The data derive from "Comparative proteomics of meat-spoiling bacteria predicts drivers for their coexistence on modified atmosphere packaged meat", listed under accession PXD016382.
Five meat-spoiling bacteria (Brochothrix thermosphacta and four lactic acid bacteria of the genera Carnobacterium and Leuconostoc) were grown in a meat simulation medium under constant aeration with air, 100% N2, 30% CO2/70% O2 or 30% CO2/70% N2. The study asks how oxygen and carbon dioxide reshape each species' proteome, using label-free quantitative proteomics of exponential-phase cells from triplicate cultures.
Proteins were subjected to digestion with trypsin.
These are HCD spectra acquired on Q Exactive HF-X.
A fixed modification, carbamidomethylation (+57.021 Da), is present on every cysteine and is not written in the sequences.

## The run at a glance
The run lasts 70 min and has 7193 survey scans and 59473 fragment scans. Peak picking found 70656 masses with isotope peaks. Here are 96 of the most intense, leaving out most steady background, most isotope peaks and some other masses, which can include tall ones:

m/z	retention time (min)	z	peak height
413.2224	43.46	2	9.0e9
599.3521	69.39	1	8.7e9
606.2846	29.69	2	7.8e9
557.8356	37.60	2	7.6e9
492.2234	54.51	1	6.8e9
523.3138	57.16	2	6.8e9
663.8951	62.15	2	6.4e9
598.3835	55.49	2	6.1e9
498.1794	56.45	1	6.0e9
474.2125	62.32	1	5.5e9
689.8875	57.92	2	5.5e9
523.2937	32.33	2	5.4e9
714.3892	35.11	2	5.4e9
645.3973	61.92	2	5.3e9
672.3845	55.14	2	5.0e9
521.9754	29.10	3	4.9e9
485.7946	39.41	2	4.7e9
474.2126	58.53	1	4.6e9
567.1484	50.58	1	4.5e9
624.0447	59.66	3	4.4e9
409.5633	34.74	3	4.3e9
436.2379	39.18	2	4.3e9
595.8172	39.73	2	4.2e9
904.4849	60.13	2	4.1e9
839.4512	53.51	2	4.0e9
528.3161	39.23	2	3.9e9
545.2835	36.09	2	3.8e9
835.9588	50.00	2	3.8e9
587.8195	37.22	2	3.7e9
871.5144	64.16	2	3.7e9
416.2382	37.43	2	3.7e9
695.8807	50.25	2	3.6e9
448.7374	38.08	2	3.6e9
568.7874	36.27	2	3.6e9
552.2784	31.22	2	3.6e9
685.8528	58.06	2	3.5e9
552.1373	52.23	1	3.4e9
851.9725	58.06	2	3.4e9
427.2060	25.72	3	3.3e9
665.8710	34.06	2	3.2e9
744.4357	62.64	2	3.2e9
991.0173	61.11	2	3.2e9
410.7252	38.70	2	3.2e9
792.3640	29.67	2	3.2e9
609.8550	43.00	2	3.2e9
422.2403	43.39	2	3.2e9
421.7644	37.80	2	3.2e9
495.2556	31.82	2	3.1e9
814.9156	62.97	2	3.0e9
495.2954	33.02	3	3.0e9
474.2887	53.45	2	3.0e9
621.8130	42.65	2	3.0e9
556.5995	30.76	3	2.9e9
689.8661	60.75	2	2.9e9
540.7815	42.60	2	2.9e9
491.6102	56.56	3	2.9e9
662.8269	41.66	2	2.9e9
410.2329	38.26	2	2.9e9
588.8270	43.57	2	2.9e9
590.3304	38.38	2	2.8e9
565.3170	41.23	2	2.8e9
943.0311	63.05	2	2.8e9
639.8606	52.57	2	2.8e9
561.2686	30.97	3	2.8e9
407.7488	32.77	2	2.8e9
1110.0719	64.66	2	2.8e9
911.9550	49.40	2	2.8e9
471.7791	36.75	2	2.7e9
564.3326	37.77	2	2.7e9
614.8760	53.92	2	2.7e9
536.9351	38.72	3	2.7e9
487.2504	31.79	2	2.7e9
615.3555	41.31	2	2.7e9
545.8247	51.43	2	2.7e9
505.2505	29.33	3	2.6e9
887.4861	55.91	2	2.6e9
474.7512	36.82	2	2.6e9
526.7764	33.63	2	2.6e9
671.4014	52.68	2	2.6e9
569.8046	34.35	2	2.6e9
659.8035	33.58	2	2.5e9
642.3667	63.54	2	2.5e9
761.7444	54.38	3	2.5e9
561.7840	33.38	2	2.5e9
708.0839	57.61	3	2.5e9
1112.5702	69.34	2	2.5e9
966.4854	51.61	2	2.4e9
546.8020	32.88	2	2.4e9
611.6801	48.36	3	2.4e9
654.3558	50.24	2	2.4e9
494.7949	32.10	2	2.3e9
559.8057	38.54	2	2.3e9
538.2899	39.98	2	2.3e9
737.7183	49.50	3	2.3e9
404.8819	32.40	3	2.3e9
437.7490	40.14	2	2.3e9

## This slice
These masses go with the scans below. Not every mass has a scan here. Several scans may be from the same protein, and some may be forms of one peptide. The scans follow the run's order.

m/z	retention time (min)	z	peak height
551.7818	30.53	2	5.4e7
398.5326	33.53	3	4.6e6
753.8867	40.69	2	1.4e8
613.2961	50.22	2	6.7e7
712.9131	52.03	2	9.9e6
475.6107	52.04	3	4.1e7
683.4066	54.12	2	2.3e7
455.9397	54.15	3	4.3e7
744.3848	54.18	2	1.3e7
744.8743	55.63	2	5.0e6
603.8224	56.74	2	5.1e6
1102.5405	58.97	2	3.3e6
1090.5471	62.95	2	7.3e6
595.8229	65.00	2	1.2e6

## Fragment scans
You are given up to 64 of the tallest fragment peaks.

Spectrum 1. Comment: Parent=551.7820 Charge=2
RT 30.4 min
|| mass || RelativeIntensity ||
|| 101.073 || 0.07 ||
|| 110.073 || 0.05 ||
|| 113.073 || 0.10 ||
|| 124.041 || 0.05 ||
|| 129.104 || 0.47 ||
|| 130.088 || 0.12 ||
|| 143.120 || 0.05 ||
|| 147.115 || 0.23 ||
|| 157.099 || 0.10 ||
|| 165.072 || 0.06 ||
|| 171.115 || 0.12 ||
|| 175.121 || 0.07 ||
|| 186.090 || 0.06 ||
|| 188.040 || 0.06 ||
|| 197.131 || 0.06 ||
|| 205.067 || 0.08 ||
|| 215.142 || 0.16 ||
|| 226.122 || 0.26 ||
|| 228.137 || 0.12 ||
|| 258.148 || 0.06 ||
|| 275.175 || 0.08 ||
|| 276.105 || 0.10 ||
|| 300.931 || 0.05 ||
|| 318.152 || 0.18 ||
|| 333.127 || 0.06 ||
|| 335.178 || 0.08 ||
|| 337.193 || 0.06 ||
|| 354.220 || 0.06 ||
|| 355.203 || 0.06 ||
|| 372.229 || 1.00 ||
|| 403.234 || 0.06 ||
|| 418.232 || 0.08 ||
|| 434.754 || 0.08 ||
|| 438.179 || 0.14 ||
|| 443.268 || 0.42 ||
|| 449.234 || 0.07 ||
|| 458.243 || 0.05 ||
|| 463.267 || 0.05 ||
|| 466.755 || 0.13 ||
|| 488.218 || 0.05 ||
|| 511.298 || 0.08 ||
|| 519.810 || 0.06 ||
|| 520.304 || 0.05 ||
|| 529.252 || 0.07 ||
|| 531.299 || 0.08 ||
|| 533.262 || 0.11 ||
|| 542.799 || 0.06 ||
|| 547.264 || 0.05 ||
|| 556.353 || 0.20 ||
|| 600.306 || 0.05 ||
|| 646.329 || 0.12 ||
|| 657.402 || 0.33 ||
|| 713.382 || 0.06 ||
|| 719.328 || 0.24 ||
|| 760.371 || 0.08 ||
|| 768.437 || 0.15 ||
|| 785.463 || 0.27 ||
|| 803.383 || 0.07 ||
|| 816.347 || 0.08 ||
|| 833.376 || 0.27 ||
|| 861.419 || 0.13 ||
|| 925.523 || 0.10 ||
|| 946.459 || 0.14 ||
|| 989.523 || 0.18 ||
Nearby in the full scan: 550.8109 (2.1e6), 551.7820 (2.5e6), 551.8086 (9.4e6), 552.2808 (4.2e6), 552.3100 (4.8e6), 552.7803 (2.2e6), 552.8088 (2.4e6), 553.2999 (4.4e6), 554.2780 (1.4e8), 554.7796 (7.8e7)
Fragment assignments: y1 at 147.115, y4 at 418.232, y5 at 533.262, y7 at 719.328, y8 at 833.376, y9 at 946.459, b2 at 157.099, y1-NH3 at 130.088, y8-NH3 at 816.347, a2 at 129.104
First choice: GVLNGEDEAAK
Match confidence: confident
Further peaks fit a co-eluting peptide: LGM[+15.9949]QTLAPQK (2+, m/z 551.81): b2 at 171.115, y2 at 275.175, b3 at 318.152, y3 at 372.229, y4 at 443.268, b5 at 547.264, y5 at 556.353, y6 at 657.402, y7 at 785.463, y9 at 989.523

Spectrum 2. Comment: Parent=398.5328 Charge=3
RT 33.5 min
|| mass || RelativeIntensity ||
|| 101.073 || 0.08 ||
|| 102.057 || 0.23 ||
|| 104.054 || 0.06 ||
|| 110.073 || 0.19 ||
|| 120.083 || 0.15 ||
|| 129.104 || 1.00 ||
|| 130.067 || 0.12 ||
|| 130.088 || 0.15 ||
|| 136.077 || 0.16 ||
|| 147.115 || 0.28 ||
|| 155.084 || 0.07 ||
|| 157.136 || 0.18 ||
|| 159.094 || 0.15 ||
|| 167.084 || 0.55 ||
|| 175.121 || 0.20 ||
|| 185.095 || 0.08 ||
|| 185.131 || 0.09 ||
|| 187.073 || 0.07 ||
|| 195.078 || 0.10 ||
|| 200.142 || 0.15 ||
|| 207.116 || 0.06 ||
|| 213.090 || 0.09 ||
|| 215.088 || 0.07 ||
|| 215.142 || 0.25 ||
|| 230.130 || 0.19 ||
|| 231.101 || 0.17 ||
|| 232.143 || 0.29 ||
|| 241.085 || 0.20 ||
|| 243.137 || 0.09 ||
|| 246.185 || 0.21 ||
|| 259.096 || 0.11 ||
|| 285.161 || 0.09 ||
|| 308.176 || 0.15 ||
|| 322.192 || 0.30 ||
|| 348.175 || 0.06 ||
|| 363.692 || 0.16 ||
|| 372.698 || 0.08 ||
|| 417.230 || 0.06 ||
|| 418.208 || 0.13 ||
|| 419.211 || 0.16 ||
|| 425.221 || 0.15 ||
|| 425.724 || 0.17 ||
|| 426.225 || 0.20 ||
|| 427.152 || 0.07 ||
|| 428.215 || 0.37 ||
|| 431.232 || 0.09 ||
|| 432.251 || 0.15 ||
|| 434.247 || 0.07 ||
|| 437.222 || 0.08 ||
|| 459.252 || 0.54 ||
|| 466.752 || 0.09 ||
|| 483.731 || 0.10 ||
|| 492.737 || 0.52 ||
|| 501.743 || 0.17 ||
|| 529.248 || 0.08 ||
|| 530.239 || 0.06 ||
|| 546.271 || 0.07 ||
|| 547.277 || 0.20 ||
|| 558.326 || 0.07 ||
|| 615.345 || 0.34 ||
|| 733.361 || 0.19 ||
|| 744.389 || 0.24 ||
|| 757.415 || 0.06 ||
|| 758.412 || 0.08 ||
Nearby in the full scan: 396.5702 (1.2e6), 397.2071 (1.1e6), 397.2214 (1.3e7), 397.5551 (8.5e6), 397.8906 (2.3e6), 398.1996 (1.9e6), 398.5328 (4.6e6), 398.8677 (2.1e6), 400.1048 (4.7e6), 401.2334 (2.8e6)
Fragment assignments: y1 at 147.115, y2 at 246.185, y4 at 432.251, y5 at 547.277, y6 at 733.361, y7^2 at 431.232, y8^2 at 466.752, y1-H2O at 129.104, y1-NH3 at 130.088, a1 at 102.057, imm. M at 104.054, imm. W at 159.094
First choice: EMAKWDGEVK selected as M+1
Match confidence: confident

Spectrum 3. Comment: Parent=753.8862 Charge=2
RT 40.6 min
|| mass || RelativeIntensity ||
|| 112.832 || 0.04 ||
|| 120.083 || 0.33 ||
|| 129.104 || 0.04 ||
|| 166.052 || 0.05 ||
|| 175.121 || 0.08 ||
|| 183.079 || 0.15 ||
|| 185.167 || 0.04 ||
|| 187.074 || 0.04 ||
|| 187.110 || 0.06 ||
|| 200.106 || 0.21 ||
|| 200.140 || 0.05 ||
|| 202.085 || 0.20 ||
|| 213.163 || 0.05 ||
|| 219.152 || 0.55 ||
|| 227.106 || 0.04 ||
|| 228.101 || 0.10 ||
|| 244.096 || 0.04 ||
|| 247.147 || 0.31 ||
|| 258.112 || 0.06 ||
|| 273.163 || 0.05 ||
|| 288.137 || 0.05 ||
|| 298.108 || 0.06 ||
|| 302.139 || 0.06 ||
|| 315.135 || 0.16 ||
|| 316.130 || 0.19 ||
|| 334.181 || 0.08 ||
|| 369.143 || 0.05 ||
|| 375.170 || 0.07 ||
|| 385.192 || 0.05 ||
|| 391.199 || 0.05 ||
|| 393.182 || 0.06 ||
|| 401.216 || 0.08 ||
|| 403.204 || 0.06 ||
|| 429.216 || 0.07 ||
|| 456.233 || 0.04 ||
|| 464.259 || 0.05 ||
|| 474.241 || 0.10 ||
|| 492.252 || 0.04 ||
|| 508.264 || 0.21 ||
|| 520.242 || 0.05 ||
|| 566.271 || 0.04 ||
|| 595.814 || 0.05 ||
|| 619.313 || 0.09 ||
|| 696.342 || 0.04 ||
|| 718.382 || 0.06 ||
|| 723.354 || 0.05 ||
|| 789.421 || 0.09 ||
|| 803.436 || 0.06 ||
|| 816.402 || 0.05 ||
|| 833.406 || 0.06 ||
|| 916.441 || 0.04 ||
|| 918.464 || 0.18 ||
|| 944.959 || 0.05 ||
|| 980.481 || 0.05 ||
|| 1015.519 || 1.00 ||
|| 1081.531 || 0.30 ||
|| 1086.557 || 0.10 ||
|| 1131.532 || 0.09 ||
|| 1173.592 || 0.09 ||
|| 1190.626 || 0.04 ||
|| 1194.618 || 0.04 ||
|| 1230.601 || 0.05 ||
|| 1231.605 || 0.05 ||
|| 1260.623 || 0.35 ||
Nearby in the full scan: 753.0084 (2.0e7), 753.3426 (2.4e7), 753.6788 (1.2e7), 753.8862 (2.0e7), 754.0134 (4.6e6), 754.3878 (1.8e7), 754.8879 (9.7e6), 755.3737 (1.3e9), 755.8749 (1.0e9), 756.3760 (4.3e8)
Fragment assignments: y1 at 175.121, y3 at 391.199, y4 at 520.242, y5 at 619.313, y6 at 718.382, y7 at 789.421, y8 at 918.464, y9 at 1015.519, y9^2 at 508.264, y10 at 1086.557, y11 at 1173.592, y12 at 1260.623, b2 at 247.147, b3 at 334.181, b5 at 492.252, b4-H2O at 403.204, b5-H2O at 474.241, a2 at 219.152, a5 at 464.259, internal VS at 187.110, internal PE at 227.106, imm. F at 120.083
First choice: FVSSAPEAVVESER
Match confidence: confident

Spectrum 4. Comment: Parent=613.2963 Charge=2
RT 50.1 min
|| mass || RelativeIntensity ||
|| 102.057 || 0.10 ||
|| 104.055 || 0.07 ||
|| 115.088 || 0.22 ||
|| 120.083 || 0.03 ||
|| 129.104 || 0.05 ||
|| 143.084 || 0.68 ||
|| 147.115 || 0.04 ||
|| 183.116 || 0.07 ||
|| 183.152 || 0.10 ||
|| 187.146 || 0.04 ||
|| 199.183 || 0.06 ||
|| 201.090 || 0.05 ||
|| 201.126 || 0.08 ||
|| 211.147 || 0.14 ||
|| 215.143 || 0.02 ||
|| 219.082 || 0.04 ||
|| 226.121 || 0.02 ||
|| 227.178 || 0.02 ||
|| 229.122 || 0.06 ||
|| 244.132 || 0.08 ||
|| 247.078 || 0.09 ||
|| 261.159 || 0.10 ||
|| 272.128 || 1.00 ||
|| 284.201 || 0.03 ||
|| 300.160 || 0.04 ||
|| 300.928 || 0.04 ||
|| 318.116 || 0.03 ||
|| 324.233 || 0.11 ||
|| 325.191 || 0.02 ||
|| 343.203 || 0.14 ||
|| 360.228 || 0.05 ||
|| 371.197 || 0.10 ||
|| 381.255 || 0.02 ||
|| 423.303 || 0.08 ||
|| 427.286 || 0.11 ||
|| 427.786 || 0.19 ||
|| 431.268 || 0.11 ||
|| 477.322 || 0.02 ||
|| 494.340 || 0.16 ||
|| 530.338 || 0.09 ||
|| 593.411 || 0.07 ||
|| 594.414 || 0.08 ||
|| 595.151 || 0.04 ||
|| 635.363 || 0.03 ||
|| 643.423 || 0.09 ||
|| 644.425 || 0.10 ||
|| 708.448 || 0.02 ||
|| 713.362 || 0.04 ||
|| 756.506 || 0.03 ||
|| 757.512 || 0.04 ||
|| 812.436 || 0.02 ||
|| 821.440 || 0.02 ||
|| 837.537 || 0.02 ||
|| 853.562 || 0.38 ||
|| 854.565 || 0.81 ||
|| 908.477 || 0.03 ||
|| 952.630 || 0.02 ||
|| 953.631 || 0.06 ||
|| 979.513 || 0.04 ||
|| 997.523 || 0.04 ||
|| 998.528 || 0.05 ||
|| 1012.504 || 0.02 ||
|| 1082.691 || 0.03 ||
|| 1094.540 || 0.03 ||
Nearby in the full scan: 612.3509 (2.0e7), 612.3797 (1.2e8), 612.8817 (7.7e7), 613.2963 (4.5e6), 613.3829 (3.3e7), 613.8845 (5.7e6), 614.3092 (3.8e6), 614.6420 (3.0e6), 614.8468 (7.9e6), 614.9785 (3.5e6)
Fragment assignments: y1 at 147.115, y2 at 261.159, y5 at 635.363, y6 at 821.440, y7 at 908.477, y8 at 979.513, y9 at 1094.540, b2 at 247.078, b3 at 318.116, y1-H2O at 129.104, y2-NH3 at 244.132, a2 at 219.082, imm. M at 104.055, imm. F at 120.083
First choice: MDASWNFINK
Match confidence: fairly confident
Further peaks fit a co-eluting peptide: AAEVPIIVAVNK (2+, m/z 612.38): b2 at 143.084, b3 at 272.128, y3 at 360.228, b4 at 371.197, y4 at 431.268, y5 at 530.338, y6 at 643.423, y7 at 756.506, y8 at 853.562, y9 at 952.630

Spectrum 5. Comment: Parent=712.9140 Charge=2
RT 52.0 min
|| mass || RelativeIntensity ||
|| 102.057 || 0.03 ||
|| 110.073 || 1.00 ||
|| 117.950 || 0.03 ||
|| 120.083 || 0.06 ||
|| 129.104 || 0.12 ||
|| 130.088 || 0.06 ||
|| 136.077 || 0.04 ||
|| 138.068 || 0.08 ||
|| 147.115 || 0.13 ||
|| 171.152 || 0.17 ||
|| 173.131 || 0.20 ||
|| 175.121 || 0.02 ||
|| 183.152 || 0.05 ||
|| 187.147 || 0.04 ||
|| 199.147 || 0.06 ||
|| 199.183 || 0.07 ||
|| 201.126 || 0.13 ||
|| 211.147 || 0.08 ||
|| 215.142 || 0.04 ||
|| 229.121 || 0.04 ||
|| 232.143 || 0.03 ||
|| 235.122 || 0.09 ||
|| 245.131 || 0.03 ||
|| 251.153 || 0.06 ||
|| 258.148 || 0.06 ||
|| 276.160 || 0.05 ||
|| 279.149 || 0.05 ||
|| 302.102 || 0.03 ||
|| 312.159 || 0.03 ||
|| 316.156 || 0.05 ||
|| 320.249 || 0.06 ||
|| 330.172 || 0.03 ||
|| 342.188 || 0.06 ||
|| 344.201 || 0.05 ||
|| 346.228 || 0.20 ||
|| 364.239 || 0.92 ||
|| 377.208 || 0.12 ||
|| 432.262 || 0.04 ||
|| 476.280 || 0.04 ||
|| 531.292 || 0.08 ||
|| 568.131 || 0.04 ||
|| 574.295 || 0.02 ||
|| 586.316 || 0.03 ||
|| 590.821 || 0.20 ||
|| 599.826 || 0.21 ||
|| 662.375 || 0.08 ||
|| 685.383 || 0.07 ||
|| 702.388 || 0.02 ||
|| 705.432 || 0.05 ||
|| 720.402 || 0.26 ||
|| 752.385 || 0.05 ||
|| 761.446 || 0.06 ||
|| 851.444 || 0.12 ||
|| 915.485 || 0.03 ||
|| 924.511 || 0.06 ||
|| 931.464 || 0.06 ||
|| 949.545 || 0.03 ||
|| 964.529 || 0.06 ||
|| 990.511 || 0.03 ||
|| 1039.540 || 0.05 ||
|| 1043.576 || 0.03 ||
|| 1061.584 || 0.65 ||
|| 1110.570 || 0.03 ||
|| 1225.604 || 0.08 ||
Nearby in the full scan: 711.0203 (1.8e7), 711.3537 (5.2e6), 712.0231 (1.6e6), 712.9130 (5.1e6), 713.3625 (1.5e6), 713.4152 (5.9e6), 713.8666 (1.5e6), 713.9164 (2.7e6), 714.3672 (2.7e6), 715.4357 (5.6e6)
Fragment assignments: y1 at 147.115, y2 at 276.160, y3 at 377.208, y4 at 476.280, y6 at 720.402, y7 at 851.444, y8 at 964.529, y9 at 1061.584, y9^2 at 531.292, y10^2 at 599.826, b3 at 364.239, b8 at 949.545, y1-H2O at 129.104, y1-NH3 at 130.088, y2-H2O at 258.148, y6-H2O at 702.388, y9-H2O at 1043.576, y10-H2O^2 at 590.821, b3-H2O at 346.228, a2 at 199.183, internal PI-CO at 183.152, internal PI at 211.147, internal HP at 235.122, internal PF at 245.131, internal LH at 251.153, internal VTE-H2O at 312.159, internal VTE at 330.172, internal PIM at 342.188, internal PFV at 344.201, internal PFVTE at 574.295, internal PIMPF at 586.316, internal PIMPFV at 685.383, imm. E at 102.057, imm. H at 110.073, imm. F at 120.083
First choice: LLHPIMPFVTEK
Match confidence: confident
Further peaks fit a co-eluting peptide: SIDADYVMVTVGR (2+, m/z 713.37): y1 at 175.121, b2 at 201.126, y2 at 232.143, b3 at 316.156, y4 at 432.262, y6 at 662.375, y7 at 761.446, y8 at 924.511, y9 at 1039.540, y10 at 1110.570, y11 at 1225.604

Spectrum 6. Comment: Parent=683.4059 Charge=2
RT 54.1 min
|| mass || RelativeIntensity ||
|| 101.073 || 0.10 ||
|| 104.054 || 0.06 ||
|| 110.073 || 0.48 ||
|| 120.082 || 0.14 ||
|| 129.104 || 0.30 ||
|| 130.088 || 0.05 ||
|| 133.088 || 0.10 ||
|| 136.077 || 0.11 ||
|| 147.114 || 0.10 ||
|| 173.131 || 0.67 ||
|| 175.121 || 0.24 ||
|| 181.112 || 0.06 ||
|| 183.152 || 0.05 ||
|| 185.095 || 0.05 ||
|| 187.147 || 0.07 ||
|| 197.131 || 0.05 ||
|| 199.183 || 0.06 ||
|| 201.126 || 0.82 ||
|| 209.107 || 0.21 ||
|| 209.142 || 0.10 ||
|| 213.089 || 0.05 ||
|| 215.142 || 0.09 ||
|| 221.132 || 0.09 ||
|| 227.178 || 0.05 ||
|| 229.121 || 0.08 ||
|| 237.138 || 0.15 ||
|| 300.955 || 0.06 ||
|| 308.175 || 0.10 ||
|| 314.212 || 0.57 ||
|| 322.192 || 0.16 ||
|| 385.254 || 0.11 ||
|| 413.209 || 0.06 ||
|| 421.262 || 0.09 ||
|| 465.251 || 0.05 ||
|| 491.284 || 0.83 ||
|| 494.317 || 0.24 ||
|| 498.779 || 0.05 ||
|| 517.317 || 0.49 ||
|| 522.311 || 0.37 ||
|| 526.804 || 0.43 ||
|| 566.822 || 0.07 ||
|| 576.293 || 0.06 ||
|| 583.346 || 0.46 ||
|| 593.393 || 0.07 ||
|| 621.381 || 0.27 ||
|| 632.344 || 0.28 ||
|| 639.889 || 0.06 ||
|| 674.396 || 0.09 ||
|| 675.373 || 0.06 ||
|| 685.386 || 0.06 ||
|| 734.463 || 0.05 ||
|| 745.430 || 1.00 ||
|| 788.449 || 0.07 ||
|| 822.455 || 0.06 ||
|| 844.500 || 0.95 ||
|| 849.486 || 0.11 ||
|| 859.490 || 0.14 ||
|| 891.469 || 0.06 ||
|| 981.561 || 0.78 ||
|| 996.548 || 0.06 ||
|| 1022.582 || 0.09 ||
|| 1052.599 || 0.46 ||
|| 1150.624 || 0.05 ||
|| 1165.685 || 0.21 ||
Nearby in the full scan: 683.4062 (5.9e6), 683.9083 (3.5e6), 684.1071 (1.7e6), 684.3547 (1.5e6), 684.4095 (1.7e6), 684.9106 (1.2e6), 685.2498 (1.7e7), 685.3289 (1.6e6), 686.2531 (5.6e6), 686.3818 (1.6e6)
Fragment assignments: y1 at 175.121, y4 at 517.317, y5 at 632.344, y6 at 745.430, y7 at 844.500, y8 at 981.561, y8^2 at 491.284, y9 at 1052.599, y9^2 at 526.804, y10 at 1165.685, y10^2 at 583.346, y11^2 at 639.889, b2 at 201.126, b3 at 314.212, b4 at 385.254, b5 at 522.311, b6 at 621.381, b7 at 734.463, b8 at 849.486, a2 at 173.131, a5 at 494.317, parent-H2O^2 at 674.396, internal AH-CO at 181.112, internal TL-CO at 187.147, internal TL-H2O at 197.131, internal IL-CO at 199.183, internal AH at 209.107, internal HV-CO at 209.142, internal TL at 215.142, internal IL at 227.178, internal LD at 229.121, internal HV at 237.138, internal AHV at 308.175, internal LAH at 322.192, internal LAHV at 421.262, internal HVLD at 465.251, imm. Q at 101.073, imm. H at 110.073
First choice: SILAHVLDQTLR
Match confidence: confident

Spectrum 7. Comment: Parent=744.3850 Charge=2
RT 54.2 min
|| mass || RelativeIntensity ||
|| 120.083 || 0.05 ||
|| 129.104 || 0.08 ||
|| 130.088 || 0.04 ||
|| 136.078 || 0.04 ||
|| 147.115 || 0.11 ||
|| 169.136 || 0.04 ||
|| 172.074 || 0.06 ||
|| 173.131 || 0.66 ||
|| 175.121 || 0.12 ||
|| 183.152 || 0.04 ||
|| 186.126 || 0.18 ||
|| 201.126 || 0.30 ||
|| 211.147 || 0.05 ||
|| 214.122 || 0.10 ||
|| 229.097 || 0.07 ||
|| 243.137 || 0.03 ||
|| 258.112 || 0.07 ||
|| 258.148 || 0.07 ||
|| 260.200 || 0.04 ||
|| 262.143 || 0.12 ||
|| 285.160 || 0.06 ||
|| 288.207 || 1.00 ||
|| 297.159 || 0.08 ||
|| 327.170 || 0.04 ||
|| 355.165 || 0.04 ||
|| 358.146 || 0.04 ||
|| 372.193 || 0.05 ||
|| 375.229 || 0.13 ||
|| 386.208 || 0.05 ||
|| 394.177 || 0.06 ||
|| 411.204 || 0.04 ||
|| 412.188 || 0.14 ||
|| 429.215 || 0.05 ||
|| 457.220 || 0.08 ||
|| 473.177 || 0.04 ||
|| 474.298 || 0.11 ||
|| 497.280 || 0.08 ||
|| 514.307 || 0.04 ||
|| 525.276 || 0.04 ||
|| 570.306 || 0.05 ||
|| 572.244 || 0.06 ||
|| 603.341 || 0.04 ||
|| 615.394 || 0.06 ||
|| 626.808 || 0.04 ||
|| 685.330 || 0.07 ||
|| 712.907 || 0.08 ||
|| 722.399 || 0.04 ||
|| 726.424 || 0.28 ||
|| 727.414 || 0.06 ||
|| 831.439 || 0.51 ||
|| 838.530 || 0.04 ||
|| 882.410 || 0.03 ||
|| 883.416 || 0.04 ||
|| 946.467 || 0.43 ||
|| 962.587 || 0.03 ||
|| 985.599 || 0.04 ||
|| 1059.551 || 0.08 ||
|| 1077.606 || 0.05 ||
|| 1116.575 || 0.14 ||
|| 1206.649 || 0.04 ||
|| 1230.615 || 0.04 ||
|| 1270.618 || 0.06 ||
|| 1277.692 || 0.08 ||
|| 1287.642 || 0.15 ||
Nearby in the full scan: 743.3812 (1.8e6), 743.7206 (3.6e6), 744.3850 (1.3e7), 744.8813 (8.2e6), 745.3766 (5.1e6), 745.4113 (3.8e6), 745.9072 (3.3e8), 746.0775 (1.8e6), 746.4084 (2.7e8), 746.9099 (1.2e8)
Fragment assignments: y1 at 147.115, y2 at 262.143, y3 at 375.229, y4 at 474.298, y5 at 603.341, y7 at 831.439, y8 at 946.467, y9 at 1059.551, y10 at 1116.575, y11 at 1230.615, y12 at 1287.642, b2 at 201.126, b3 at 258.148, b4 at 372.193, b5 at 429.215, y1-H2O at 129.104, y1-NH3 at 130.088, y12-NH3 at 1270.618, b4-NH3 at 355.165, b5-H2O at 411.204, b5-NH3 at 412.188, b6-NH3 at 525.276, a2 at 173.131, internal GN at 172.074, internal GNG at 229.097, internal LGN at 285.160, internal PME at 358.146, internal IDPM at 457.220, internal DPME at 473.177, internal PMEVI at 570.306, internal PMEVID at 685.330
First choice: SLGNGIDPMEVIDK
Match confidence: confident

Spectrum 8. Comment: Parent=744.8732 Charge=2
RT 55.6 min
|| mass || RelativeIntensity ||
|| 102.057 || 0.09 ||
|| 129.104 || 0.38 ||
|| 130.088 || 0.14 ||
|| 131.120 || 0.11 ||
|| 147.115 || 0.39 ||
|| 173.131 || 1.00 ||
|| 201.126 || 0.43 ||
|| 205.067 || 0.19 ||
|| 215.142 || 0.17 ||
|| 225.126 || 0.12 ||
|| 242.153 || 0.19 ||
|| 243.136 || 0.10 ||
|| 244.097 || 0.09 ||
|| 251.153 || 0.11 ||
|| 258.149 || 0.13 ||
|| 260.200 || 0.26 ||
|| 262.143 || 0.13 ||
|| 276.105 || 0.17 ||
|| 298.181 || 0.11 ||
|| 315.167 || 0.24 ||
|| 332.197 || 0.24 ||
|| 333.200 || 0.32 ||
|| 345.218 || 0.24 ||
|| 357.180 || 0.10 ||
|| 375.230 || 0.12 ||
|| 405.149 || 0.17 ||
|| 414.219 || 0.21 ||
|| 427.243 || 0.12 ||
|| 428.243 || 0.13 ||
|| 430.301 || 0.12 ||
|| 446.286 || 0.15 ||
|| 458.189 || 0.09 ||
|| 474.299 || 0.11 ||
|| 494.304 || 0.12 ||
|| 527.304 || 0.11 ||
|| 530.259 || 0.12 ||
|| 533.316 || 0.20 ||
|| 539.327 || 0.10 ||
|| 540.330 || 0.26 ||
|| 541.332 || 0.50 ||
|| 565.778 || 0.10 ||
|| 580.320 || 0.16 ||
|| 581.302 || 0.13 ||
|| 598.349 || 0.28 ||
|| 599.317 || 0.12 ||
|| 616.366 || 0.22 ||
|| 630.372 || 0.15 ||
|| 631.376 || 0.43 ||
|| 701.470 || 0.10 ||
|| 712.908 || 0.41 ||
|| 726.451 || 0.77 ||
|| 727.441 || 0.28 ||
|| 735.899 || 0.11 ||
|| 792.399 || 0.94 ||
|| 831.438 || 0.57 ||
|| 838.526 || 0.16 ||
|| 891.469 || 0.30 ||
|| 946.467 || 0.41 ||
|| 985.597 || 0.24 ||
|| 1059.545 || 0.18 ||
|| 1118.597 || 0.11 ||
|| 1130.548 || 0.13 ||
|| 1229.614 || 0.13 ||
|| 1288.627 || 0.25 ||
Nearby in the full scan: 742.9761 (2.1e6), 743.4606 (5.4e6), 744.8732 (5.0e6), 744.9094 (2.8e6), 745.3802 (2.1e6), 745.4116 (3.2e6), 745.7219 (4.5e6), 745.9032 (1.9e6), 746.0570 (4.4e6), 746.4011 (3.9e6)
Compared with scan 7, this peptide measures about 0.98 Da heavier. Recurring here: that scan's b3, y1, y2, y3, y4, y7, y8 and y9. Shifted by that mass: scan 7's y12 to 1288.627.
Fragment assignments: y1 at 147.115, y2 at 262.143, y3 at 375.230, y4 at 474.299, y7 at 831.438, y8 at 946.467, y9 at 1059.545, y12 at 1288.627, b2 at 201.126, b3 at 258.149, y1-H2O at 129.104, y1-NH3 at 130.088, a2 at 173.131, imm. E at 102.057
First choice: SLGN[+0.9840]GIDPMEVIDK
Match confidence: confident

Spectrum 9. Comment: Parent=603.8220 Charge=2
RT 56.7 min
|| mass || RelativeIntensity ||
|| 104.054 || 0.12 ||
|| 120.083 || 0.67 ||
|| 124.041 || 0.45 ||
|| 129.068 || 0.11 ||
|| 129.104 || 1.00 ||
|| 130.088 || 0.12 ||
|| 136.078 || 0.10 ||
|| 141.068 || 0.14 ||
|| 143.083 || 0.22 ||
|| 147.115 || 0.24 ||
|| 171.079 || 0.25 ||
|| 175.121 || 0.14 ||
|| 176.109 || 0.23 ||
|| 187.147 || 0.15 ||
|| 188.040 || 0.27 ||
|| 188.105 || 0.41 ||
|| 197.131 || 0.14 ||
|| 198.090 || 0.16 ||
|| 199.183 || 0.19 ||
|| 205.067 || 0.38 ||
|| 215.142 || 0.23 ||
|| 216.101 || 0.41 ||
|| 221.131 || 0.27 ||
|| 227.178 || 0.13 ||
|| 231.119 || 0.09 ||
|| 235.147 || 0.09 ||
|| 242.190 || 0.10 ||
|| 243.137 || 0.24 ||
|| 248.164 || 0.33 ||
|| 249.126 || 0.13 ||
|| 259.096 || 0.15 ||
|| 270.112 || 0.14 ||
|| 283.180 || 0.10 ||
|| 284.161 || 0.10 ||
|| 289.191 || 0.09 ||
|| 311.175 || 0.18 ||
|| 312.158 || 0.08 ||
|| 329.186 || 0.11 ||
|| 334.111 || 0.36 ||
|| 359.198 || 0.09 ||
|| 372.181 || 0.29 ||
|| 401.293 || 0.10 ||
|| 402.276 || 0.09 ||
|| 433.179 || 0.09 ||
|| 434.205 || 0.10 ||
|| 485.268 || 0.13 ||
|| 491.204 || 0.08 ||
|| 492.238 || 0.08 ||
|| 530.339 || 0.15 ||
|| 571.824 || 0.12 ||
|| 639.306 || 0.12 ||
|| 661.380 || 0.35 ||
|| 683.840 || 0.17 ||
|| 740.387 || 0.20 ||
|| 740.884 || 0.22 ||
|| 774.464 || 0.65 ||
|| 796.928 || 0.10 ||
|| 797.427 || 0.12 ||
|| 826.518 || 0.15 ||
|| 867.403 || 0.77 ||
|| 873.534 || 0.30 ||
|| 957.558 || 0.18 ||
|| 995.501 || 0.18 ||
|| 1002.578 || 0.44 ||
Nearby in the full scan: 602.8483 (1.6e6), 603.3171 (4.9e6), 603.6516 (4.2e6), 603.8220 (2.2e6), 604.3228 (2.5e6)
Fragment assignments: y1 at 175.121, y3 at 401.293, y4 at 530.339, y5 at 661.380, y6 at 774.464, y7 at 873.534, y8 at 1002.578, b2 at 205.067, b3 at 334.111, b4 at 433.179, b2-CH4SO at 141.068, b3-CH4SO at 270.112, parent-CH4SO^2 at 571.824, imm. M at 104.054
First choice: GM[+15.9949]EVLMELIR
Match confidence: confident
Further peaks fit a co-eluting peptide: NTLLEEIKPMFDETK (3+, m/z 603.32): y1 at 147.115, b2 at 216.101, y2 at 248.164, b3 at 329.186, y4 at 492.238, y5 at 639.306, y7 at 867.403, y8 at 995.501

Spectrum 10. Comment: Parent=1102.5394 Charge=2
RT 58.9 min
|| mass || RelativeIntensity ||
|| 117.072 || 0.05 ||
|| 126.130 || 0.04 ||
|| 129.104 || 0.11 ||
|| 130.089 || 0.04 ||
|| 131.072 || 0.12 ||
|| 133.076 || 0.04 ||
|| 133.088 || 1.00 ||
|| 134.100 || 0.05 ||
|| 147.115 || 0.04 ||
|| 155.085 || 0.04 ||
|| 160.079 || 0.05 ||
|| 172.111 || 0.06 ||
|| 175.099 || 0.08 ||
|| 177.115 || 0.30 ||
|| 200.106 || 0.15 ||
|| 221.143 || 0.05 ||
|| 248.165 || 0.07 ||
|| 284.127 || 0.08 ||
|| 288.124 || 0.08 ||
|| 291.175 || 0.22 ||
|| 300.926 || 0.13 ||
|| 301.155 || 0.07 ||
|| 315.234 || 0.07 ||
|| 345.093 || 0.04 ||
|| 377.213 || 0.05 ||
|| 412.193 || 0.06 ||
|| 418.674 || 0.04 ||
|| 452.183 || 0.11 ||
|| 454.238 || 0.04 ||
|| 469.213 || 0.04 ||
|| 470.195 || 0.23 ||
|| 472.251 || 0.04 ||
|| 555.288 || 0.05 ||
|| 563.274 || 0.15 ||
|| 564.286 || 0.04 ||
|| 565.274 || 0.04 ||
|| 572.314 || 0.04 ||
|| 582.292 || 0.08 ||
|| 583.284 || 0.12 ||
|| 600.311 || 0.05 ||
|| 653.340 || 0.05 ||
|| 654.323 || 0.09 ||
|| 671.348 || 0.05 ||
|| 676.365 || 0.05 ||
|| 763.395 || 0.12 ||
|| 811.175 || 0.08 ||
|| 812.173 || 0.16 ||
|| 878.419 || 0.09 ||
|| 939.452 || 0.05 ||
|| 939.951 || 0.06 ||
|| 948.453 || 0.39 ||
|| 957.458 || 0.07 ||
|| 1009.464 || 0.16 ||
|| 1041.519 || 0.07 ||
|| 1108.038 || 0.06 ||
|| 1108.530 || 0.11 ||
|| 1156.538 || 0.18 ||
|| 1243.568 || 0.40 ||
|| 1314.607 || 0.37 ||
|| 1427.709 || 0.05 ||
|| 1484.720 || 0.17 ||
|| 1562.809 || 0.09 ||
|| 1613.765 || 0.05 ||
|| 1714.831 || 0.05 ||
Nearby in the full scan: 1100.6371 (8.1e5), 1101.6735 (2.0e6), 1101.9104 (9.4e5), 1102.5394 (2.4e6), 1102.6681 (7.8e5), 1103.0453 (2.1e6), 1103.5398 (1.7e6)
Fragment assignments: -
First choice: no reliable match

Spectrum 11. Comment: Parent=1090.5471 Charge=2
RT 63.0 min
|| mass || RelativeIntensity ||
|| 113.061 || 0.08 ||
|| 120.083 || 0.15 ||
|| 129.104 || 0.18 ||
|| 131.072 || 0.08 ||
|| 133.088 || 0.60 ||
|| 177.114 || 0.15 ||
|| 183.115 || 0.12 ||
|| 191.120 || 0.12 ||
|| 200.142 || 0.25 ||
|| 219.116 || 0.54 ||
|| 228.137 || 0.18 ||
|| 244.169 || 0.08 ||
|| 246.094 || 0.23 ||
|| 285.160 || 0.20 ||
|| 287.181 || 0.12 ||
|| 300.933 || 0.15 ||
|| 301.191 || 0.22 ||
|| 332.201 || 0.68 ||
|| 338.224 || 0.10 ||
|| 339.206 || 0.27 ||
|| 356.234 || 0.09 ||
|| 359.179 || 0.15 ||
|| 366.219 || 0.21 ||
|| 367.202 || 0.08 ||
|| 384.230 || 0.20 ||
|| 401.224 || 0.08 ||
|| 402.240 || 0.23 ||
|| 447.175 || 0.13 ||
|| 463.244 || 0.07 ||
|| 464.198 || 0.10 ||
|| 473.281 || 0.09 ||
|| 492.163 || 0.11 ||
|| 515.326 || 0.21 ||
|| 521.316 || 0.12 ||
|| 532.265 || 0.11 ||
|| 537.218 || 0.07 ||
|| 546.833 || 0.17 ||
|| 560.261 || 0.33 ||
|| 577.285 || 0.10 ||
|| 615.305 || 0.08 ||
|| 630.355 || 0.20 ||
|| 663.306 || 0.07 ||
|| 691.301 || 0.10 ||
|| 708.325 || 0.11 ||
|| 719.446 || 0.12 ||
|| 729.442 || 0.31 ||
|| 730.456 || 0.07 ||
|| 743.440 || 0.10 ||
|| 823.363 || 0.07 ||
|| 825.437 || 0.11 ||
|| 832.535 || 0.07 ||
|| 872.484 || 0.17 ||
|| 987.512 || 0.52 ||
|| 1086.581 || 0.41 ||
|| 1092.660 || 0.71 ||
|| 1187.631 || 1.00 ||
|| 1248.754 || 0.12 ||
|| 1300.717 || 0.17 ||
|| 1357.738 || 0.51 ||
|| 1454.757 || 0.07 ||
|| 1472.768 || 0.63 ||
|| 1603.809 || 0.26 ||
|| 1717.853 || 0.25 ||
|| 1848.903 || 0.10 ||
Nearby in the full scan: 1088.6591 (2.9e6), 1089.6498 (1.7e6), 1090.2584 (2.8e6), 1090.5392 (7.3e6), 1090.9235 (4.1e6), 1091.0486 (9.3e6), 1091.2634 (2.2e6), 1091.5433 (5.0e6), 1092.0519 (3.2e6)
Fragment assignments: y2 at 244.169, y3 at 301.191, y4 at 402.240, y5 at 515.326, y6 at 630.355, y7 at 743.440, y8 at 872.484, y9 at 987.512, y10 at 1086.581, y11 at 1187.631, y12 at 1300.717, y13 at 1357.738, y14 at 1472.768, y15 at 1603.809, y16 at 1717.853, y17 at 1848.903, b2 at 219.116, b3 at 332.201, b4 at 463.244, b5 at 577.285, b6 at 708.325, b7 at 823.363, y1-H2O at 129.104, y4-H2O at 384.230, y14-H2O at 1454.757, b5-NH3 at 560.261, b6-NH3 at 691.301, a2 at 191.120, internal MN at 246.094, internal IMN at 359.179, internal MNMD at 492.163, imm. F at 120.083
First choice: FAIMNMDGLTVDEIDLTGPK
Match confidence: confident

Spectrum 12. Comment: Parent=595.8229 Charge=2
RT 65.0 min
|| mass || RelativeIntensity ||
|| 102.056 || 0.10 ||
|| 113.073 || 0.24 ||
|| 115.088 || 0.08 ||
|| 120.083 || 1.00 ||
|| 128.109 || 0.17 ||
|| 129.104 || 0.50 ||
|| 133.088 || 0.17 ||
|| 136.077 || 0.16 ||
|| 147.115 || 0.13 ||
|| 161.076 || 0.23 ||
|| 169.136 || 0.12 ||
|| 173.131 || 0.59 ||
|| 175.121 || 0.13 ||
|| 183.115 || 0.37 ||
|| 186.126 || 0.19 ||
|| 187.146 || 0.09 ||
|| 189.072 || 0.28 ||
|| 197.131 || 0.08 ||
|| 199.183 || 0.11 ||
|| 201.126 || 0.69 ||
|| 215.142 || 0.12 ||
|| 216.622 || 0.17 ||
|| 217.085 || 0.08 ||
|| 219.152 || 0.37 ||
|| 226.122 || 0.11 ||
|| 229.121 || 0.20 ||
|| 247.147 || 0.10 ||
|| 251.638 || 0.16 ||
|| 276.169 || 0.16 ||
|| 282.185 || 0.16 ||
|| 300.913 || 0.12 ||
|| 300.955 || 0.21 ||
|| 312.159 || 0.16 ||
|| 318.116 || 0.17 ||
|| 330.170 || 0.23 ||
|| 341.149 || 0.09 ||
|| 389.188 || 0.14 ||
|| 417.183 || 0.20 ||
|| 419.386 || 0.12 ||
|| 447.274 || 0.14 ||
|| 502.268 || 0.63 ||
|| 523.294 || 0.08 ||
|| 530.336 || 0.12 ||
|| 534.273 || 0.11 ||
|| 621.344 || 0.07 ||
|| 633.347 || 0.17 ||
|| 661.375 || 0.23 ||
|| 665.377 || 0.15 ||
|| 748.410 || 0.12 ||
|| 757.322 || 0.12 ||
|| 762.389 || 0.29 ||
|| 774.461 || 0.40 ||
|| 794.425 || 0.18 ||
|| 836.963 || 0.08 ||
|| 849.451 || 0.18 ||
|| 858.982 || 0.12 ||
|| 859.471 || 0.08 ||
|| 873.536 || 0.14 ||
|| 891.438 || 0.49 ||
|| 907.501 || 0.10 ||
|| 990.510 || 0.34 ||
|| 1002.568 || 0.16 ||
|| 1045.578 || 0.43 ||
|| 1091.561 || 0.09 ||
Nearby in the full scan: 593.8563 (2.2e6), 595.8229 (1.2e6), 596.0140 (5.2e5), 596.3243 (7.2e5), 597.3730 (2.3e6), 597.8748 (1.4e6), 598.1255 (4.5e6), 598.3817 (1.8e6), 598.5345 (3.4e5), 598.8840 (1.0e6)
Compared with scan 9, the neutral mass is about 16.00 Da lighter. Shared peaks include scan 9's y1, y4, y5, y6, y7 and y8. Moved by the same mass: that scan's b2 to 189.072, b3 to 318.116, b4 to 417.183.
Fragment assignments: y1 at 175.121, y4 at 530.336, y5 at 661.375, y6 at 774.461, y7 at 873.536, y8 at 1002.568, b2 at 189.072, b3 at 318.116, b4 at 417.183, a2 at 161.076, a4 at 389.188, imm. E at 102.056
First choice: GMEVLMELIR
Match confidence: confident

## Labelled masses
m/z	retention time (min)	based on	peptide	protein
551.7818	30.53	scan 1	GVLNGEDEAAK	valS
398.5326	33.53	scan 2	EMAKWDGEVK selected as M+1	valS
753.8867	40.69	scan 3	FVSSAPEAVVESER	valS
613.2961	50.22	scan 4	MDASWNFINK	valS
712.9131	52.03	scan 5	LLHPIMPFVTEK	valS
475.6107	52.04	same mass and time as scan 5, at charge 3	LLHPIMPFVTEK	valS
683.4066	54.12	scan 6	SILAHVLDQTLR	valS
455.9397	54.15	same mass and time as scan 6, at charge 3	SILAHVLDQTLR	valS
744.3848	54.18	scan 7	SLGNGIDPMEVIDK	valS
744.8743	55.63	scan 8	SLGN[+0.9840]GIDPMEVIDK	valS
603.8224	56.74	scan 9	GM[+15.9949]EVLMELIR	valS
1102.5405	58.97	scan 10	unknown	-
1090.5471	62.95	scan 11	FAIMNMDGLTVDEIDLTGPK	valS
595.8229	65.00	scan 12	GMEVLMELIR	valS

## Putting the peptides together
- Scans 1, 2, 3, 4, 5, 6, 7, 8, 9, 11 and 12: 9 peptides of Valine--tRNA ligase (valS, A0A7Z8CWU0). These scans cover residues 528-541, 568-577, 584-603, 655-665, 670-693, 725-734, 824-833 and 844-857 of its 881 residues.